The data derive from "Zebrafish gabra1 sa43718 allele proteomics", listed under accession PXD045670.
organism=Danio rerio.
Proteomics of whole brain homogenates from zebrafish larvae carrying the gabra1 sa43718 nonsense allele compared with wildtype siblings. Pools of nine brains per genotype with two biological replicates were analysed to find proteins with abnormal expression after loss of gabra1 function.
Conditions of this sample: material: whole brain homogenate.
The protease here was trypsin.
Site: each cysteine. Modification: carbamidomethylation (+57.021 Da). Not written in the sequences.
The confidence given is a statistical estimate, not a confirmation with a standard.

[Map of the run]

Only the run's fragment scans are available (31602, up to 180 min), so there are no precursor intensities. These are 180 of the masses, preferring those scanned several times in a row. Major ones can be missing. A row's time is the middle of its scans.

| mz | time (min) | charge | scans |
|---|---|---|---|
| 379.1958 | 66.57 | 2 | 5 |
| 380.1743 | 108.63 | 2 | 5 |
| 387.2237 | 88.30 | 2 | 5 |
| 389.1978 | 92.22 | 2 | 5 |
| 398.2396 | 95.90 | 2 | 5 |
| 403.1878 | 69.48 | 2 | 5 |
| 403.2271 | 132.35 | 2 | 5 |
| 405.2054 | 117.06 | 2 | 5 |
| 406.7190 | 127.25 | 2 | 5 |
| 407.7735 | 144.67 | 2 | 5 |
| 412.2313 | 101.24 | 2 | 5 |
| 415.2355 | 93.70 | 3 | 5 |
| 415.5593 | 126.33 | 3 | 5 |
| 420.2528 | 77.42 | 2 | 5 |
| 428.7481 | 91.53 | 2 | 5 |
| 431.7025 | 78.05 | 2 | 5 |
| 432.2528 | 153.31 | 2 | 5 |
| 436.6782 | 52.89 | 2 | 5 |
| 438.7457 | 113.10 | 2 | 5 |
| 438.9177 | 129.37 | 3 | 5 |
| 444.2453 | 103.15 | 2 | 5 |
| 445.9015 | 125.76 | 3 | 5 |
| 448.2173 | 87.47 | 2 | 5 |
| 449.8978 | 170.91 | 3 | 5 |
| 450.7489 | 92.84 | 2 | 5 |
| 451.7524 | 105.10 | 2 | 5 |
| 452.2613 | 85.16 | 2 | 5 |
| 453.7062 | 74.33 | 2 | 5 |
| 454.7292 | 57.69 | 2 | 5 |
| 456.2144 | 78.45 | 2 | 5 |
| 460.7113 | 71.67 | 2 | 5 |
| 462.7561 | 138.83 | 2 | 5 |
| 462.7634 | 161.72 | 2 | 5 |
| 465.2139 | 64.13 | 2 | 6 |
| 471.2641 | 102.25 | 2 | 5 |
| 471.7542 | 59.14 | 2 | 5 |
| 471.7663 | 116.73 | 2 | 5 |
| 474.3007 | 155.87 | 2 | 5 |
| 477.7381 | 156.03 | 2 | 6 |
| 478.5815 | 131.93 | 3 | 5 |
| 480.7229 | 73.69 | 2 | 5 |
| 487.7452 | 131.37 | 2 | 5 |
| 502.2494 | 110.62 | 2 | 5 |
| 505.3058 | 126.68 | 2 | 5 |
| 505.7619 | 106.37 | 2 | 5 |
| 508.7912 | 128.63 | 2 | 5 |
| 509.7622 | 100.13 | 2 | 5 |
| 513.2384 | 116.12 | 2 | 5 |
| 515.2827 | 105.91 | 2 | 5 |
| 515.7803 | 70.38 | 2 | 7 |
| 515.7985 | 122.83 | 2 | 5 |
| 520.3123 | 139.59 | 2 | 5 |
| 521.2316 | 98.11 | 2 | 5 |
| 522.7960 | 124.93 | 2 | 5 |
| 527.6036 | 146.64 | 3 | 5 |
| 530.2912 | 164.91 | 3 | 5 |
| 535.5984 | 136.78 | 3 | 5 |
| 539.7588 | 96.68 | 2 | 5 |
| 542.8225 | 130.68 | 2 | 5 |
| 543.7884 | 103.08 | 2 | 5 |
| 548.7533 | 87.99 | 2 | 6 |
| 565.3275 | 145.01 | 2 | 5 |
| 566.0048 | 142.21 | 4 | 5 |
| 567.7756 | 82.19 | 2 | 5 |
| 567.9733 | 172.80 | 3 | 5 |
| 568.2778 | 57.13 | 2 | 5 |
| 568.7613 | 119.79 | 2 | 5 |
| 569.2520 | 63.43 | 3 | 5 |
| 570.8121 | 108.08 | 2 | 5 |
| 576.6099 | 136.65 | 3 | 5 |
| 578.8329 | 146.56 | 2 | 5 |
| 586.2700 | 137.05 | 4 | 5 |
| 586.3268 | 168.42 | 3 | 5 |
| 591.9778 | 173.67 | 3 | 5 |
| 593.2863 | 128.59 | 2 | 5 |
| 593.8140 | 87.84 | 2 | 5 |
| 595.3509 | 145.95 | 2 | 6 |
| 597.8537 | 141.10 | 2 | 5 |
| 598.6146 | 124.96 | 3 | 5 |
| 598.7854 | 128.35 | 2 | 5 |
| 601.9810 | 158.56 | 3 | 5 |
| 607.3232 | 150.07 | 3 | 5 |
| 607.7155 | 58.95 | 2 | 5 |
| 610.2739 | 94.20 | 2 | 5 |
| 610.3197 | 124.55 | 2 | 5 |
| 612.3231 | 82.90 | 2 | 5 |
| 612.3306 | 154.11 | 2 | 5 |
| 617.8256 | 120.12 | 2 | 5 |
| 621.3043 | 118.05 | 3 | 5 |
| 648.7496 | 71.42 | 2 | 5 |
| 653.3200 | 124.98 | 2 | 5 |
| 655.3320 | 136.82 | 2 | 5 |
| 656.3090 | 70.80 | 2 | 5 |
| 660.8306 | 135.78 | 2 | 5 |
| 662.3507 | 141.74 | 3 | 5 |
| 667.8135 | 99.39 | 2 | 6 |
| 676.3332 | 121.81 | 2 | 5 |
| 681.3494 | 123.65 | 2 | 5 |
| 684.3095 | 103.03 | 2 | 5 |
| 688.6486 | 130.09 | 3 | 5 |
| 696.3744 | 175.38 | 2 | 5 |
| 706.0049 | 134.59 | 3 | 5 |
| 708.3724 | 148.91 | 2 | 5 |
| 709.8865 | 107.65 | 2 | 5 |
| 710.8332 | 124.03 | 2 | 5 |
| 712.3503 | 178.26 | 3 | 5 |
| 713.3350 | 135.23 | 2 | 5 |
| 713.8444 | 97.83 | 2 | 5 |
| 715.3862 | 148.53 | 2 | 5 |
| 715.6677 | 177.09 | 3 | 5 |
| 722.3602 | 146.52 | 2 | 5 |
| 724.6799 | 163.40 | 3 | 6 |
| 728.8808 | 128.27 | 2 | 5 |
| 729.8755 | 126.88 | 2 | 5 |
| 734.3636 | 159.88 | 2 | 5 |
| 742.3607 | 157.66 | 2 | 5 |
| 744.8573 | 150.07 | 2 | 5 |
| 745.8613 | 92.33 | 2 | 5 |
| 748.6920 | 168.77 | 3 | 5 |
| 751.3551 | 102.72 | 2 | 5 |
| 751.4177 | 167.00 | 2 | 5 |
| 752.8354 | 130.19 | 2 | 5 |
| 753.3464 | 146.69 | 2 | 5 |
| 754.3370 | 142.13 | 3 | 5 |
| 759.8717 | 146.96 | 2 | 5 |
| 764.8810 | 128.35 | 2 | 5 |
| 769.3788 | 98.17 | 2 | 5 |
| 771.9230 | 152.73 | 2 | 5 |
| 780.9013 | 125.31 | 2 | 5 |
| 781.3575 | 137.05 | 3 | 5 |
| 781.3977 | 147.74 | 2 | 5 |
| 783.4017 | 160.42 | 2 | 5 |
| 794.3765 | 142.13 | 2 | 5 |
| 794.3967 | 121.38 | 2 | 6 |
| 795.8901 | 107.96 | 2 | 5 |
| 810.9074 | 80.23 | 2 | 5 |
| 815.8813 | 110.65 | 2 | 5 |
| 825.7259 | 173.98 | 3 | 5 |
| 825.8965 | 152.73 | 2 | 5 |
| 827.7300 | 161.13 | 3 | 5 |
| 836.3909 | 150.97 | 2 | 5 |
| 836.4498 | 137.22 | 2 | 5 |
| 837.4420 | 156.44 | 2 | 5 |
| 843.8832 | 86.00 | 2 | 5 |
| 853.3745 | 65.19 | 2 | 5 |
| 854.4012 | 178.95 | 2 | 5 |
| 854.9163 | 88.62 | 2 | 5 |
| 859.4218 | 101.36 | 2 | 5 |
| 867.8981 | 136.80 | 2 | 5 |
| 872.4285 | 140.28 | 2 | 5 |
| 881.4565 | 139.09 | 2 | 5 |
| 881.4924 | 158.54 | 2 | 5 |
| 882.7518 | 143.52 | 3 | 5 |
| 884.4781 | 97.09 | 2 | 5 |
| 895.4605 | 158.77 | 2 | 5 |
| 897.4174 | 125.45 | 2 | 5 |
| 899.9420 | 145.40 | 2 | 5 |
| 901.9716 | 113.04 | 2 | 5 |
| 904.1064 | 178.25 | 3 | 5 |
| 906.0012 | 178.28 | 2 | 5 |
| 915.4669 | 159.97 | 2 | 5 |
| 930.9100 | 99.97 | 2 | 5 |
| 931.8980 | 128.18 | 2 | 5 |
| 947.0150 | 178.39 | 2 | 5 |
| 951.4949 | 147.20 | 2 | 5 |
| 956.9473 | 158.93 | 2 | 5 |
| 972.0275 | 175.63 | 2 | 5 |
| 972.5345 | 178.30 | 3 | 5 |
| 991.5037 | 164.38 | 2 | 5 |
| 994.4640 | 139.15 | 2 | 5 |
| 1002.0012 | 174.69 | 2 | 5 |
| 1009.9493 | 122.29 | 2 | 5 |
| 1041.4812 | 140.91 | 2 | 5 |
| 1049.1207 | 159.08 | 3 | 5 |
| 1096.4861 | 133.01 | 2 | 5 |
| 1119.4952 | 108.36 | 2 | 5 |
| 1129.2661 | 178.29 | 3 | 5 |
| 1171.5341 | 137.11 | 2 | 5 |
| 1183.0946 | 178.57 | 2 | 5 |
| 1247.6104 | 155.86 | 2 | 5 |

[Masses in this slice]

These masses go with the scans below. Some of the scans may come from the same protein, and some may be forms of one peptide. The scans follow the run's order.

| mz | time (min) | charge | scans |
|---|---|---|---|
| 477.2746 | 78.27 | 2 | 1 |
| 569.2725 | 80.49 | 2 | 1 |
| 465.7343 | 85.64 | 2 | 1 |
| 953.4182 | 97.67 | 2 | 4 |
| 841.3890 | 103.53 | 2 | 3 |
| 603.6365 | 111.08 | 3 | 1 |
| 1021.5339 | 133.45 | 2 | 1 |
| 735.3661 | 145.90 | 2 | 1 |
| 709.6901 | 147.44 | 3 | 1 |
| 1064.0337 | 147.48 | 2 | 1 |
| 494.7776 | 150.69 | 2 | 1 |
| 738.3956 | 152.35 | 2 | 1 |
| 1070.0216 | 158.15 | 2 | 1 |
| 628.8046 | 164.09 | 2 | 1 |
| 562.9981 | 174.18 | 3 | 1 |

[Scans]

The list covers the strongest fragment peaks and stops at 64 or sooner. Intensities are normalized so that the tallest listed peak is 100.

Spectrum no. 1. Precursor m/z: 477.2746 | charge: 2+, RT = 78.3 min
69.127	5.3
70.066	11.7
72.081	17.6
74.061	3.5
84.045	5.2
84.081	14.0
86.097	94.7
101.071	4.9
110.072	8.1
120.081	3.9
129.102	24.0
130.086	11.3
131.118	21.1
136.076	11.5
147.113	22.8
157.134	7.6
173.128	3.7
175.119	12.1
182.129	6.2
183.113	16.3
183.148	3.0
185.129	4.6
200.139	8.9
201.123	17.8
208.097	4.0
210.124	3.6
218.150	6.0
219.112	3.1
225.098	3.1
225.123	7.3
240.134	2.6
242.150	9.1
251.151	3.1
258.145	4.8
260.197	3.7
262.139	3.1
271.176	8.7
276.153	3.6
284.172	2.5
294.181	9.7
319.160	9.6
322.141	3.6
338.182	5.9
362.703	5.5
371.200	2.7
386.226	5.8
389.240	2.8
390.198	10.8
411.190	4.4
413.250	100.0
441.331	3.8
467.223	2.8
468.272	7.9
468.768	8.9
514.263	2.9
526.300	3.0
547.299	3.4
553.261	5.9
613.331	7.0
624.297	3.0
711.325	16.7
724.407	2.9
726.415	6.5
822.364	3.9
Ion assignments:
147.11 → y1 +K
276.15 → y2 +E
389.24 → y3 +L
526.30 → y4 +H
613.33 → y5 +S
726.42 → y6 +I
413.25 → y7^2 +V
129.10 → y1-H2O
130.09 → y1-NH3
258.15 → y2-H2O
210.12 → b2-H2O
547.30 → b5-H2O
101.07 → a1
200.14 → a2
468.27 → prec-H2O^2
173.13 → int IS-CO
183.11 → int IS-H2O
201.12 → int IS
225.10 → int SH
251.15 → int HL
338.18 → int ISH
467.22 → int SHLE
72.08 → Imm-V
84.05 → Imm-E-H2O
84.08 → Imm-K-NH3
86.10 → Imm-L/I
110.07 → Imm-H
Interpretation: QVISHLEK (prob. 0.99)
Protein: Cytosolic non-specific dipeptidase isoform X1 (cndp2, A0AC58HXJ6)

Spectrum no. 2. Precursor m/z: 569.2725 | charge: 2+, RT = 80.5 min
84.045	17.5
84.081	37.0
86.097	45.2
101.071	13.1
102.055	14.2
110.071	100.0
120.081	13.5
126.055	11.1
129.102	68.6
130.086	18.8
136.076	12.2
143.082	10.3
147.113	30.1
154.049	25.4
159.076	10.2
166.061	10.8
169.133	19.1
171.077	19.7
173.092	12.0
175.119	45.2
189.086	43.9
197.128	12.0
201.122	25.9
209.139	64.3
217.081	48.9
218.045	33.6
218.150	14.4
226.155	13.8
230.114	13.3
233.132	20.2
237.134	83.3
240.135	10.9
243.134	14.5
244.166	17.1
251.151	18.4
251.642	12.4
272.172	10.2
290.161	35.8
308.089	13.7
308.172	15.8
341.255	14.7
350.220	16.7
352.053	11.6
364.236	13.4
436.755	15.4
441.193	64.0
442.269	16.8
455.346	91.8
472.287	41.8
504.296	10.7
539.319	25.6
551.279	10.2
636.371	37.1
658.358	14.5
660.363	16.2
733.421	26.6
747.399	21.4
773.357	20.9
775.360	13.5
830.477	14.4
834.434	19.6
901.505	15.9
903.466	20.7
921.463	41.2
Ion assignments:
175.12 → y1 +R
472.29 → y4 +PLS
660.36 → y6 +ST
747.40 → y7 +S
834.43 → y8 +S
921.46 → y9 +S
217.08 → b2 +SE
189.09 → a2
84.05 → Imm-E-H2O
86.10 → Imm-L/I
102.06 → Imm-E
Interpretation: SESSSSTPLSR (prob. 0.99)
Protein: Zinc finger protein 704 (znf704, Q1LY51)
Probably mixed in: HVAPPPPPPTK, charge 2, m/z 569.32; its peaks: y1 147.11, b2 237.13, b3 308.17, y4 442.27, y5 539.32, y6 636.37, y7 733.42, y8 830.48

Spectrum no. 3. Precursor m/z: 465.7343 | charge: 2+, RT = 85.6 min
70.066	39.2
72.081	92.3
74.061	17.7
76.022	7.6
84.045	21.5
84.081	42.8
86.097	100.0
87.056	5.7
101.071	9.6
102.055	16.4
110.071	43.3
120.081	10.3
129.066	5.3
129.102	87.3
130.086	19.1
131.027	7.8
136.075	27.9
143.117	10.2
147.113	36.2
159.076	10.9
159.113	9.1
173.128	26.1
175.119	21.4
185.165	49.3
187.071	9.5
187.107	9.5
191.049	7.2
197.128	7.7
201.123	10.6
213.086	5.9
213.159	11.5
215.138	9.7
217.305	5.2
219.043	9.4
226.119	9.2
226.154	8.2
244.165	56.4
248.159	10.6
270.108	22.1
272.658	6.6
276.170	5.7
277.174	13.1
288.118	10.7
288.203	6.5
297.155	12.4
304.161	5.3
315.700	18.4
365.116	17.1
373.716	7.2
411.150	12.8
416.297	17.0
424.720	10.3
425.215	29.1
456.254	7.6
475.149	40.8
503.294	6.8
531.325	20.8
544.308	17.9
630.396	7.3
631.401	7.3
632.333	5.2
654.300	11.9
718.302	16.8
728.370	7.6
Ion assignments:
147.11 → y1 +K
244.17 → y2 +P
718.30 → y6
213.16 → b2 +LV
129.10 → y1-H2O
130.09 → y1-NH3
226.15 → y2-H2O
185.17 → a2
475.15 → int PDM(ox)D
70.07 → Imm-P
72.08 → Imm-V
84.08 → Imm-K-NH3
86.10 → Imm-L/I
Interpretation: LVPDM(ox)DPK (prob. 0.90)
Protein: Cytosolic non-specific dipeptidase isoform X1 (cndp2, A0AC58HXJ6)

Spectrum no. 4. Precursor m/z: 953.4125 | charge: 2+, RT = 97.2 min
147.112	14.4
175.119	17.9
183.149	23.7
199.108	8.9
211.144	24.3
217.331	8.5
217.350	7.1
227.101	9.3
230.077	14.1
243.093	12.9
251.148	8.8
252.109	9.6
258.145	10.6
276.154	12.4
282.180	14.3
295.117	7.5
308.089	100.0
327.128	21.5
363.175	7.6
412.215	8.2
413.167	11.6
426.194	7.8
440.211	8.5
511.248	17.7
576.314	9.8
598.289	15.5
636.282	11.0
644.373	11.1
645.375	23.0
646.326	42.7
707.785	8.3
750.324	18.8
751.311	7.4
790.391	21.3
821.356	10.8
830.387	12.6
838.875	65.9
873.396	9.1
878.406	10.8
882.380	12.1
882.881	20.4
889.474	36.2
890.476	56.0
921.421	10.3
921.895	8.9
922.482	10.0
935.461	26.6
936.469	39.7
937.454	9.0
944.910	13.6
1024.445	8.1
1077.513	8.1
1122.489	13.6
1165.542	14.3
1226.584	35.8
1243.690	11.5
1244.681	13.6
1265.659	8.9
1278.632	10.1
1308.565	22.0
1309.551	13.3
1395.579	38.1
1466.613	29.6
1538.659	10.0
Ion assignments:
147.11 → y1 +K
276.15 → y2 +E
750.32 → y6
878.41 → y7 +K
1122.49 → y9 +ED
1308.57 → y11 +GE
1395.58 → y12 +S
1466.61 → y13 +A
838.88 → y15^2 +PL
230.08 → b2 +ND
327.13 → b3 +P
440.21 → b4 +L
511.25 → b5 +A
598.29 → b6 +S
751.31 → b14^2
258.15 → y2-H2O
412.22 → a4
944.91 → prec-NH3^2
282.18 → int PLA
Interpretation: NDPLASGEEDKETDEEK (prob. 0.99)
Protein: Uncharacterized protein si:ch211-113e8.11 (si:ch211-113e8.11, A0A8M9P803)

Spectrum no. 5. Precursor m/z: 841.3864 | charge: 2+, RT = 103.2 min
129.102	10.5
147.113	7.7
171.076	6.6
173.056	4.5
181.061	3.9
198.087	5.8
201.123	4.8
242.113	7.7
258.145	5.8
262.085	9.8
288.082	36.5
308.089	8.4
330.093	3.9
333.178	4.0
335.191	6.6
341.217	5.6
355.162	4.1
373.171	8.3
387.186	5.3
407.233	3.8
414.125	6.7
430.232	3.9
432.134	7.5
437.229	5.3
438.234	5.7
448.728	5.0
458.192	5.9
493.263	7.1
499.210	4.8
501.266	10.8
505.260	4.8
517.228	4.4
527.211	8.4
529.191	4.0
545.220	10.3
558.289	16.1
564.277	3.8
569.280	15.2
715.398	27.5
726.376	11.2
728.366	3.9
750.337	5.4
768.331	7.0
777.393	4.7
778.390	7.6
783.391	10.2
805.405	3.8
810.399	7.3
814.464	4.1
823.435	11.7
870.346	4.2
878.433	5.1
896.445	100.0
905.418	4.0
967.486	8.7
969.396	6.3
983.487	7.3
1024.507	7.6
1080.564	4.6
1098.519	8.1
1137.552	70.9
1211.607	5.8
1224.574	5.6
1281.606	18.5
Ion assignments:
1137.55 → y10
569.28 → y10^2
1224.57 → y11 +S
1281.61 → y12 +G
458.19 → b5
545.22 → b6 +S
527.21 → b6-H2O
258.15 → a3
517.23 → a6
288.08 → int GDD
341.22 → int VLQ
Interpretation: IGDDGSDGASEYVLQR (prob. 0.60)
Protein: C-Jun-amino-terminal kinase-interacting protein 4 isoform X1 (si:dkey-17m8.1, A0AC58HJA2), if the peptide is right

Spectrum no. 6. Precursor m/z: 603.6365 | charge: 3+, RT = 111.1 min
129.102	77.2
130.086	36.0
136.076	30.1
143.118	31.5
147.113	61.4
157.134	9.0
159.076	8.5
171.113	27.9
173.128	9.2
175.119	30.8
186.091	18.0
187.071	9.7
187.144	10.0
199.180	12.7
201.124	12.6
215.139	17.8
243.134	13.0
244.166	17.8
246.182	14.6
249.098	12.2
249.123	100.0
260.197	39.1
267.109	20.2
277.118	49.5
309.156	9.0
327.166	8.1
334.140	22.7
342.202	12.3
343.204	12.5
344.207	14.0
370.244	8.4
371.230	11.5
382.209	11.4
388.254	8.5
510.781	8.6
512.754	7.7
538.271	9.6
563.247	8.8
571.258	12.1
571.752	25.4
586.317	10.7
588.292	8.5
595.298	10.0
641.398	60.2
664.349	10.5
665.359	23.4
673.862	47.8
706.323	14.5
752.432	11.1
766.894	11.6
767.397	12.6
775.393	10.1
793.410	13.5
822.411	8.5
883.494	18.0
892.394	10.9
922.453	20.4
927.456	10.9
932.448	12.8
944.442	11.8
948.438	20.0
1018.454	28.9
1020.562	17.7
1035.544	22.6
Ion assignments:
147.11 → y1 +K
260.20 → y2 +L
388.25 → y3 +Q
244.17 → y4^2 +V
641.40 → y6 +PG
883.49 → y8 +NQ
1020.56 → y9 +H
510.78 → y9^2
673.86 → y12^2 +PTQ
766.89 → y14^2 +GE
277.12 → b2 +FE
334.14 → b3 +G
129.10 → y1-H2O
130.09 → y1-NH3
370.24 → y3-H2O
371.23 → y3-NH3
752.43 → y7-NH3
822.41 → y15-H2O^2
249.12 → a2
159.08 → int EG-CO
187.07 → int EG
309.16 → int PTQ-H2O
327.17 → int PTQ
382.21 → int QPGV
706.32 → int PTQHNQ
767.40 → y14^2 M+1
Interpretation: FEGEPTQHNQPGVQLK (prob. 0.99)
Protein: Septin (septin6, A0A8M2BKJ6)

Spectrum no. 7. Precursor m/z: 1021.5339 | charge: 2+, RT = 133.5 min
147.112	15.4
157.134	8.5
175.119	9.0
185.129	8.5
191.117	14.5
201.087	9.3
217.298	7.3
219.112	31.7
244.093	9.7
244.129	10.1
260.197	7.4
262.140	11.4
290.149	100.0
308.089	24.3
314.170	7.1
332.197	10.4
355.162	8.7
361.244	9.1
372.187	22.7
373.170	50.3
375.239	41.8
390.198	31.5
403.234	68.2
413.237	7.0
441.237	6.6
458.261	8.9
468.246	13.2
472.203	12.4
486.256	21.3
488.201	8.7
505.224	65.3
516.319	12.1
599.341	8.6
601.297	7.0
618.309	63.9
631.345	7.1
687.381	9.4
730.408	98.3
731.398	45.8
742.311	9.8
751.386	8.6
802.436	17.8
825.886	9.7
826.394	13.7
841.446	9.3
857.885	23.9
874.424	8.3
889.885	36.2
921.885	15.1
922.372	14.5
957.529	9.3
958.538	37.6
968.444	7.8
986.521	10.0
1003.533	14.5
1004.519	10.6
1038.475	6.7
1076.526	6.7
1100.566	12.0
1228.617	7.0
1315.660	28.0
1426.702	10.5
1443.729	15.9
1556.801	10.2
Ion assignments:
147.11 → y1 +K
260.20 → y2 +L
361.24 → y3 +T
730.41 → y8
986.52 → y10 +QQ
1100.57 → y11 +N
1228.62 → y12 +Q
1315.66 → y13 +S
1443.73 → y14 +Q
1556.80 → y15 +L
244.13 → b3 +TAA
373.17 → b4 +E
486.26 → b5 +L
599.34 → b6 +L
841.45 → y9-NH3
1426.70 → y14-NH3
355.16 → b4-H2O
468.25 → b5-H2O
458.26 → a5
314.17 → int AEL
Interpretation: TAAELLQSQNQQPGGSATLK (prob. 0.99)
Protein: Septin (septin6, A0A8M2BKJ6)

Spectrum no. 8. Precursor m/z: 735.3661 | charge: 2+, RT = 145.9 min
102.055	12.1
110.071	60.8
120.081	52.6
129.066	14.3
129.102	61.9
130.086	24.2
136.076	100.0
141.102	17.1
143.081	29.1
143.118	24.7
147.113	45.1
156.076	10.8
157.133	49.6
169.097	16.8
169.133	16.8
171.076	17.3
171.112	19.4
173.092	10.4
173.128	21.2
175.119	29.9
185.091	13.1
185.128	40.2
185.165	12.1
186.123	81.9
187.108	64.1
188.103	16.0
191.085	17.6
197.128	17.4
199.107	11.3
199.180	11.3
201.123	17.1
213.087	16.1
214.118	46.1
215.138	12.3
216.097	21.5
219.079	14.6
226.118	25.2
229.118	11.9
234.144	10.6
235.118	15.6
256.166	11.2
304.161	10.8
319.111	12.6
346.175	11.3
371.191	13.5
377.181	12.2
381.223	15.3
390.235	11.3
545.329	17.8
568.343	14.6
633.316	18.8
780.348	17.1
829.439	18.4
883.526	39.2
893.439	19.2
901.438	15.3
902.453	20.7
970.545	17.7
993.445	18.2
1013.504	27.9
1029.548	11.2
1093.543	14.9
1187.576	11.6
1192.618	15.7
Ion assignments:
147.11 → y1 +K
390.24 → y4 +GSV
633.32 → y6 +QD
780.35 → y7 +M(ox)
893.44 → y8 +L
1093.54 → y10 +TV
214.12 → b2 +NV
377.18 → b3 +Y
129.10 → y1-H2O
130.09 → y1-NH3
829.44 → y8-CH4SO
1192.62 → y11-CH4SO
186.12 → a2
136.08 → Imm-Y
Interpretation: NVYTVLM(ox)QDGSVK (prob. 0.99)
Protein: Zinc finger protein 704 (znf704, Q1LY51)

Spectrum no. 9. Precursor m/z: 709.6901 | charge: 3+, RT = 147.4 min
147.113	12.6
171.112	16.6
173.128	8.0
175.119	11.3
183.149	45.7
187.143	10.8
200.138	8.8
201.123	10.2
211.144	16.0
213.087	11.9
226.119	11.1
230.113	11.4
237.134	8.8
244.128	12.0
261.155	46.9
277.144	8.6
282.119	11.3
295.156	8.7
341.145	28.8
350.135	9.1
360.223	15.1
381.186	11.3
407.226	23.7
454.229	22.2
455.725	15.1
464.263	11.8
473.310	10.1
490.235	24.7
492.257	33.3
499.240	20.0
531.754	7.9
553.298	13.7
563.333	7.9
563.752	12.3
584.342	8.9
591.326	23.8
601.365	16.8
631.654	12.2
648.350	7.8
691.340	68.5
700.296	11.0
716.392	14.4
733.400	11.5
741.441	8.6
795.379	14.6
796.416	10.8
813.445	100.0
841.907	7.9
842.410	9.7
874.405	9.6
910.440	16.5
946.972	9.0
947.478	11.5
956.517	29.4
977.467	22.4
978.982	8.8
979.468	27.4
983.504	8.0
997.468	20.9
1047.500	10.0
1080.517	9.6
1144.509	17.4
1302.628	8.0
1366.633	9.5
Ion assignments:
147.11 → y1 +K
261.16 → y2 +N
360.22 → y3 +V
473.31 → y4 +L
601.37 → y5 +Q
716.39 → y6 +D
813.45 → y7 +P
407.23 → y7^2
1366.63 → y12
978.98 → y18^2
171.11 → b2 +AV
244.13 → y2-NH3
584.34 → y5-NH3
796.42 → y7-NH3
1302.63 → y12-CH4SO
946.97 → y18-CH4SO^2
282.12 → int SGH
341.15 → int PDQ
350.14 → int FDS
381.19 → int SGHV
454.23 → int PDQL
492.26 → int PLSGH
553.30 → int PDQLV
591.33 → int PLSGHV
947.48 → y18-CH4SO^2 M+1
Interpretation: AVPLSGHVGFDSM(ox)PDQLVNK (prob. 0.99)
Protein: Septin (septin6, A0A8M2BKJ6)

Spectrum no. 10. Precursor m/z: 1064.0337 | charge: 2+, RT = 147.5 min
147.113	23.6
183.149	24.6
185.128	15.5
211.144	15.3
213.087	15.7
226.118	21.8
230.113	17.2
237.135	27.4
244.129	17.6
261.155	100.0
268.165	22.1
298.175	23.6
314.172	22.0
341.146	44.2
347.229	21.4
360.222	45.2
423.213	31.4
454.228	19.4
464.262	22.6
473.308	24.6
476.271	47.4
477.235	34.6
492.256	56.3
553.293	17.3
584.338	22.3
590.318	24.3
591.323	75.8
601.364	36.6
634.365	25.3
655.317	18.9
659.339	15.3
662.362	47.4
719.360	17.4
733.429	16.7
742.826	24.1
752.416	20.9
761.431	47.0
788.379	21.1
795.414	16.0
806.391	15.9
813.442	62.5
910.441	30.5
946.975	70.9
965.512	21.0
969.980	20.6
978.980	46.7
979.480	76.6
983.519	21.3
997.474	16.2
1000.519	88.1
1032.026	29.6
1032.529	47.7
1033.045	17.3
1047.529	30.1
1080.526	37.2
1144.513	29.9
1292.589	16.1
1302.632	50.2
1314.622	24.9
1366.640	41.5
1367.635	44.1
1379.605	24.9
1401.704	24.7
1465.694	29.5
The same neutral mass as scan 9, at another charge and at about the same time. Shared peaks include that scan's y1, y2, y3, y4, y5, y7, y12 and y18^2.
Ion assignments:
147.11 → y1 +K
261.16 → y2 +N
360.22 → y3 +V
473.31 → y4 +L
601.36 → y5 +Q
813.44 → y7 +PD
1047.53 → y9 +SM(ox)
655.32 → y11^2 +FD
1366.64 → y12 +G
1465.69 → y13 +V
978.98 → y18^2
268.17 → b3 +AVP
662.36 → b7
761.43 → b8 +V
965.51 → b10 +GF
1080.53 → b11 +D
1314.62 → b13 +SM(ox)
244.13 → y2-NH3
584.34 → y5-NH3
983.52 → y9-CH4SO
1144.51 → y10-H2O
1292.59 → y11-NH3
1302.63 → y12-CH4SO
1401.70 → y13-CH4SO
946.98 → y18-CH4SO^2
969.98 → y18-H2O^2
634.37 → a7
1032.03 → prec-CH4SO^2
298.18 → int PLS
341.15 → int PDQ
454.23 → int PDQL
492.26 → int PLSGH
553.29 → int PDQLV
591.32 → int PLSGHV
979.48 → y18^2 M+1
1032.53 → prec-CH4SO^2 M+1
1367.64 → y12 M+1
Interpretation: AVPLSGHVGFDSM(ox)PDQLVNK (prob. 0.99)
Protein: Septin (septin6, A0A8M2BKJ6)

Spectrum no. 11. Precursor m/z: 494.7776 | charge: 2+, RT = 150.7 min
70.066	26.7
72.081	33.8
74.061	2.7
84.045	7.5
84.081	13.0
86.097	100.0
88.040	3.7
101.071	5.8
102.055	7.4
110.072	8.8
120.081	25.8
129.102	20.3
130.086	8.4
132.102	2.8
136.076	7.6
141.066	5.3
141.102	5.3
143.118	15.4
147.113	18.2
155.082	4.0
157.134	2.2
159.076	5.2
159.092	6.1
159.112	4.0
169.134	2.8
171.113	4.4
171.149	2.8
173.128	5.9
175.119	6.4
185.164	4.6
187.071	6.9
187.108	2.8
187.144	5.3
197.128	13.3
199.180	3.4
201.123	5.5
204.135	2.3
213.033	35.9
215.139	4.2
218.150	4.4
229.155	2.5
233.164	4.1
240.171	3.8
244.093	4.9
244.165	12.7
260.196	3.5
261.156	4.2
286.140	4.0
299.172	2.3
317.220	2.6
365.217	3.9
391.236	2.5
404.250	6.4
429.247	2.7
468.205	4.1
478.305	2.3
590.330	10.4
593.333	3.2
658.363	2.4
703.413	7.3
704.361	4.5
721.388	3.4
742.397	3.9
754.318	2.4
Ion assignments:
147.11 → y1 +K
260.20 → y2 +I
317.22 → y3 +G
404.25 → y4 +S
590.33 → y5 +W
703.41 → y6 +L
187.07 → b2 +AD
286.14 → b3 +V
129.10 → y1-H2O
130.09 → y1-NH3
159.08 → a2
72.08 → Imm-V
84.08 → Imm-K-NH3
86.10 → Imm-L/I
88.04 → Imm-D
159.09 → Imm-W
Interpretation: ADVLWSGIK (prob. 0.99)
Protein: Selenoprotein H (selenoh, A0A8M1PAE4)

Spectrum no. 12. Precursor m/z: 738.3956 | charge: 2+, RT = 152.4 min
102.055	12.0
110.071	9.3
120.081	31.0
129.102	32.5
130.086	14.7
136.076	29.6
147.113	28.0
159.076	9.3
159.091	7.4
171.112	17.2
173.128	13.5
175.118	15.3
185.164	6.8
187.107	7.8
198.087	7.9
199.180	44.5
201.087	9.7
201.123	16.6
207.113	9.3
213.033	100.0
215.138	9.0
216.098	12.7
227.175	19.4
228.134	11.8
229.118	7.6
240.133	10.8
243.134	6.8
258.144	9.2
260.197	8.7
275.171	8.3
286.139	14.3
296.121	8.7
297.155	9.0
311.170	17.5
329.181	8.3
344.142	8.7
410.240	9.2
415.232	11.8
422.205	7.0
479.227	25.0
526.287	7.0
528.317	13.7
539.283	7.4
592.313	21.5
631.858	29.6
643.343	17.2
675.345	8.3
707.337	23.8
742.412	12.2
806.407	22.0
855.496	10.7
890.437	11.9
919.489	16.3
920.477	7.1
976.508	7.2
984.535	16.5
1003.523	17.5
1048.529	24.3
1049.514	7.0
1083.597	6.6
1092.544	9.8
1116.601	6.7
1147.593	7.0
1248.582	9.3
Ion assignments:
147.11 → y1 +K
275.17 → y2 +Q
422.21 → y3 +M(ox)
479.23 → y4 +G
592.31 → y5 +I
707.34 → y6 +D
806.41 → y7 +V
919.49 → y8 +L
1048.53 → y9 +E
1147.59 → y10 +V
171.11 → b2 +LG
228.13 → b3 +G
329.18 → b4 +T
129.10 → y1-H2O
130.09 → y1-NH3
258.14 → y2-NH3
415.23 → y4-CH4SO
528.32 → y5-CH4SO
643.34 → y6-CH4SO
742.41 → y7-CH4SO
855.50 → y8-CH4SO
984.54 → y9-CH4SO
1083.60 → y10-CH4SO
311.17 → b4-H2O
410.24 → b5-H2O
539.28 → b6-H2O
198.09 → int GGT-H2O
216.10 → int GGT
286.14 → int DIG
102.06 → Imm-E
Interpretation: LGGTVELVDIGM(ox)QK (prob. 0.99)
Protein: Cytosolic non-specific dipeptidase isoform X1 (cndp2, A0AC58HXJ6)

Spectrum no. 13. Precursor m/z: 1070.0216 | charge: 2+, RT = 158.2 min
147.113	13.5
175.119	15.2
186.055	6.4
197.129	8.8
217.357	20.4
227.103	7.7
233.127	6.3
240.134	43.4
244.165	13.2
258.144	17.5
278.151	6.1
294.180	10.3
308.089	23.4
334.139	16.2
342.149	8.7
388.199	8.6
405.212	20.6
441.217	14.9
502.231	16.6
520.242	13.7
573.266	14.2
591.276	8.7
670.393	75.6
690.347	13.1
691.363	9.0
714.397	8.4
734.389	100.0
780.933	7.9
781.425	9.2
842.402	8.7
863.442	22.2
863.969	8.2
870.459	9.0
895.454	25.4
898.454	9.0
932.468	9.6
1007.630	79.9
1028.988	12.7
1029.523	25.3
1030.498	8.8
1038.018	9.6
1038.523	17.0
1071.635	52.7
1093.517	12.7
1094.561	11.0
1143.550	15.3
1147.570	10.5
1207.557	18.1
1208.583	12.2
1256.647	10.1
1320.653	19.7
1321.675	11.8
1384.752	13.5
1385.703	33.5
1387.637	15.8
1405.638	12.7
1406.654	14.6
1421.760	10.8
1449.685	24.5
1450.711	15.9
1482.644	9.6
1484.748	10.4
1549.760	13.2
Ion assignments:
147.11 → y1 +K
294.18 → y2 +F
734.39 → y6
863.44 → y7 +E
1093.52 → y9 +TE
1207.56 → y10 +N
1320.65 → y11 +L
1449.69 → y12 +E
258.14 → b2 +EK
405.21 → b3 +F
520.24 → b4 +D
591.28 → b5 +A
690.35 → b6 +V
932.47 → b8 +EL
1147.57 → b10 +NT
1405.64 → b12 +EE
670.39 → y6-CH4SO
1029.52 → y9-CH4SO
1256.65 → y11-CH4SO
240.13 → b2-H2O
502.23 → b4-H2O
573.27 → b5-H2O
1387.64 → b12-H2O
1038.02 → prec-CH4SO^2
334.14 → int FDA
342.15 → int PPM(ox)
441.22 → int PPM(ox)V
1038.52 → prec-CH4SO^2 M+1
Interpretation: EKFDAVELNTEEPPM(ox)VFK (prob. 0.99)
Protein: Ubiquitin carboxyl-terminal hydrolase (usp14, Q803B3)

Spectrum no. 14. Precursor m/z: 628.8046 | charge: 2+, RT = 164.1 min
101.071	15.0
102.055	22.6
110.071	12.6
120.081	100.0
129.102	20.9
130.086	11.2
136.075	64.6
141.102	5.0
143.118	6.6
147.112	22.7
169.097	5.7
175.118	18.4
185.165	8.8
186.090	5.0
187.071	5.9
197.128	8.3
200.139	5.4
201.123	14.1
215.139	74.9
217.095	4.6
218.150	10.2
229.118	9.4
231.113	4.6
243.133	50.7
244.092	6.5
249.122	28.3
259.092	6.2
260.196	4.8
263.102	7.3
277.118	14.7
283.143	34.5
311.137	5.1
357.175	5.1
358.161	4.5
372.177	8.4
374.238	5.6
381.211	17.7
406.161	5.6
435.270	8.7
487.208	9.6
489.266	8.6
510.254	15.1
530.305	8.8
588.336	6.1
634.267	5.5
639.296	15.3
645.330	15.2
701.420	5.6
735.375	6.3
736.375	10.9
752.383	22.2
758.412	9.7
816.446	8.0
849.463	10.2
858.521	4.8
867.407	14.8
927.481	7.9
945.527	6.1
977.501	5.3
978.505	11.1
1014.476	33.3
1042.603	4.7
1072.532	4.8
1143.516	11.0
Ion assignments:
147.11 → y1 +K
218.15 → y2 +A
381.21 → y3 +Y
510.25 → y4 +E
639.30 → y5 +E
752.38 → y6 +L
867.41 → y7 +D
1014.48 → y8 +F
1143.52 → y9 +E
243.13 → b2 +IE
129.10 → y1-H2O
130.09 → y1-NH3
200.14 → y2-H2O
201.12 → y2-NH3
215.14 → a2
229.12 → int DL
259.09 → int EE
263.10 → int FD
358.16 → int DLE
372.18 → int LEE
102.06 → Imm-E
120.08 → Imm-F
136.08 → Imm-Y
Interpretation: IEFDLEEYAK (prob. 0.99)
Protein: Cytosolic non-specific dipeptidase isoform X1 (cndp2, A0AC58HXJ6)
Probably mixed in: FEELNADLFR, charge 2, m/z 627.31; its peaks: y1 175.12, b2 277.12, b3 406.16, y3 435.27, y6 735.38, y8 977.50

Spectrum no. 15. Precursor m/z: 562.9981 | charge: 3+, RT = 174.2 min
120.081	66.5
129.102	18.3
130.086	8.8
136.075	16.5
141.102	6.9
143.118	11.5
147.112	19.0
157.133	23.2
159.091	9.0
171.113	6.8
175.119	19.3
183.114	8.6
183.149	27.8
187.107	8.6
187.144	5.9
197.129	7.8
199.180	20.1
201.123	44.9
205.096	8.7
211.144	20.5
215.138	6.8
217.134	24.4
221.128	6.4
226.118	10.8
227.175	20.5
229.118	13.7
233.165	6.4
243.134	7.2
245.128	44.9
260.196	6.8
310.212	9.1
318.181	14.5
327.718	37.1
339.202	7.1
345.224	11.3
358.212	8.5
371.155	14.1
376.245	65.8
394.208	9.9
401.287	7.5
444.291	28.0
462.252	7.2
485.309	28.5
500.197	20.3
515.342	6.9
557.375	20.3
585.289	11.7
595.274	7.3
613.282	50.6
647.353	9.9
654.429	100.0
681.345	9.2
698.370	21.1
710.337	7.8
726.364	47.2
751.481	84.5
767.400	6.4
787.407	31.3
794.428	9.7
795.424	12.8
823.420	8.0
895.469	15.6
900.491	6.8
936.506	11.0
Ion assignments:
175.12 → y1 +R
345.22 → y3 +LG
444.29 → y4 +V
557.38 → y5 +I
654.43 → y6 +P
327.72 → y6^2
751.48 → y7 +P
376.25 → y7^2
211.14 → b2 +LP
613.28 → b6
726.36 → b7 +I
823.42 → b8 +P
936.51 → b9 +L
595.27 → b6-H2O
183.15 → a2
585.29 → a6
698.37 → a7
795.42 → a8
143.12 → int LG-CO
171.11 → int LG
215.14 → int EI-CO
243.13 → int EI
310.21 → int PIV
371.16 → int PSGE
500.20 → int PSGEE
Interpretation: LPSGEEIPLPPIVLGR (prob. 0.99)
Protein: Cytosolic non-specific dipeptidase isoform X1 (cndp2, A0AC58HXJ6)

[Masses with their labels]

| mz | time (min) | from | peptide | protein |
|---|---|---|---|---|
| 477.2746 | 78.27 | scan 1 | QVISHLEK | cndp2 |
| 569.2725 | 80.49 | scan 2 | SESSSSTPLSR | znf704 |
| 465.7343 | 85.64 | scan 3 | LVPDM(ox)DPK | cndp2 |
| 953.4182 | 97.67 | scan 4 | NDPLASGEEDKETDEEK | si:ch211-113e8.11 |
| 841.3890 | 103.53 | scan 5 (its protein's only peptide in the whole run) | IGDDGSDGASEYVLQR (uncertain) | si:dkey-17m8.1, if the peptide is right (rests on one peptide) |
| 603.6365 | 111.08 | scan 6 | FEGEPTQHNQPGVQLK | septin6 |
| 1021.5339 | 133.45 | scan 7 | TAAELLQSQNQQPGGSATLK | septin6 |
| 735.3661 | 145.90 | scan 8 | NVYTVLM(ox)QDGSVK | znf704 |
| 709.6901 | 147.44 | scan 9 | AVPLSGHVGFDSM(ox)PDQLVNK | septin6 |
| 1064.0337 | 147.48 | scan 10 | AVPLSGHVGFDSM(ox)PDQLVNK | septin6 |
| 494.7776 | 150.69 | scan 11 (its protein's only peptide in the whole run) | ADVLWSGIK | selenoh (rests on one peptide) |
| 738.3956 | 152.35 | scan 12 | LGGTVELVDIGM(ox)QK | cndp2 |
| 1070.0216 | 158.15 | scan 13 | EKFDAVELNTEEPPM(ox)VFK | usp14 |
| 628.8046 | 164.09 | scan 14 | IEFDLEEYAK | cndp2 |
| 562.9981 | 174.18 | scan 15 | LPSGEEIPLPPIVLGR | cndp2 |

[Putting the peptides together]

- Scans 1, 3, 12, 14 and 15: 5 peptides of Cytosolic non-specific dipeptidase isoform X1 (cndp2, A0AC58HXJ6). These scans cover residues 55-84, 280-289, 344-351 and 356-363 of its 474 residues.
- Scans 2 and 8: 2 peptides of Zinc finger protein 704 (znf704, Q1LY51). These scans cover residues 49-61 and 368-378 of its 501 residues.
- Scans 6, 7, 9 and 10: 3 peptides of Septin (septin6, A0A8M2BKJ6). These scans cover residues 21-40, 72-87 and 406-425 of its 436 residues.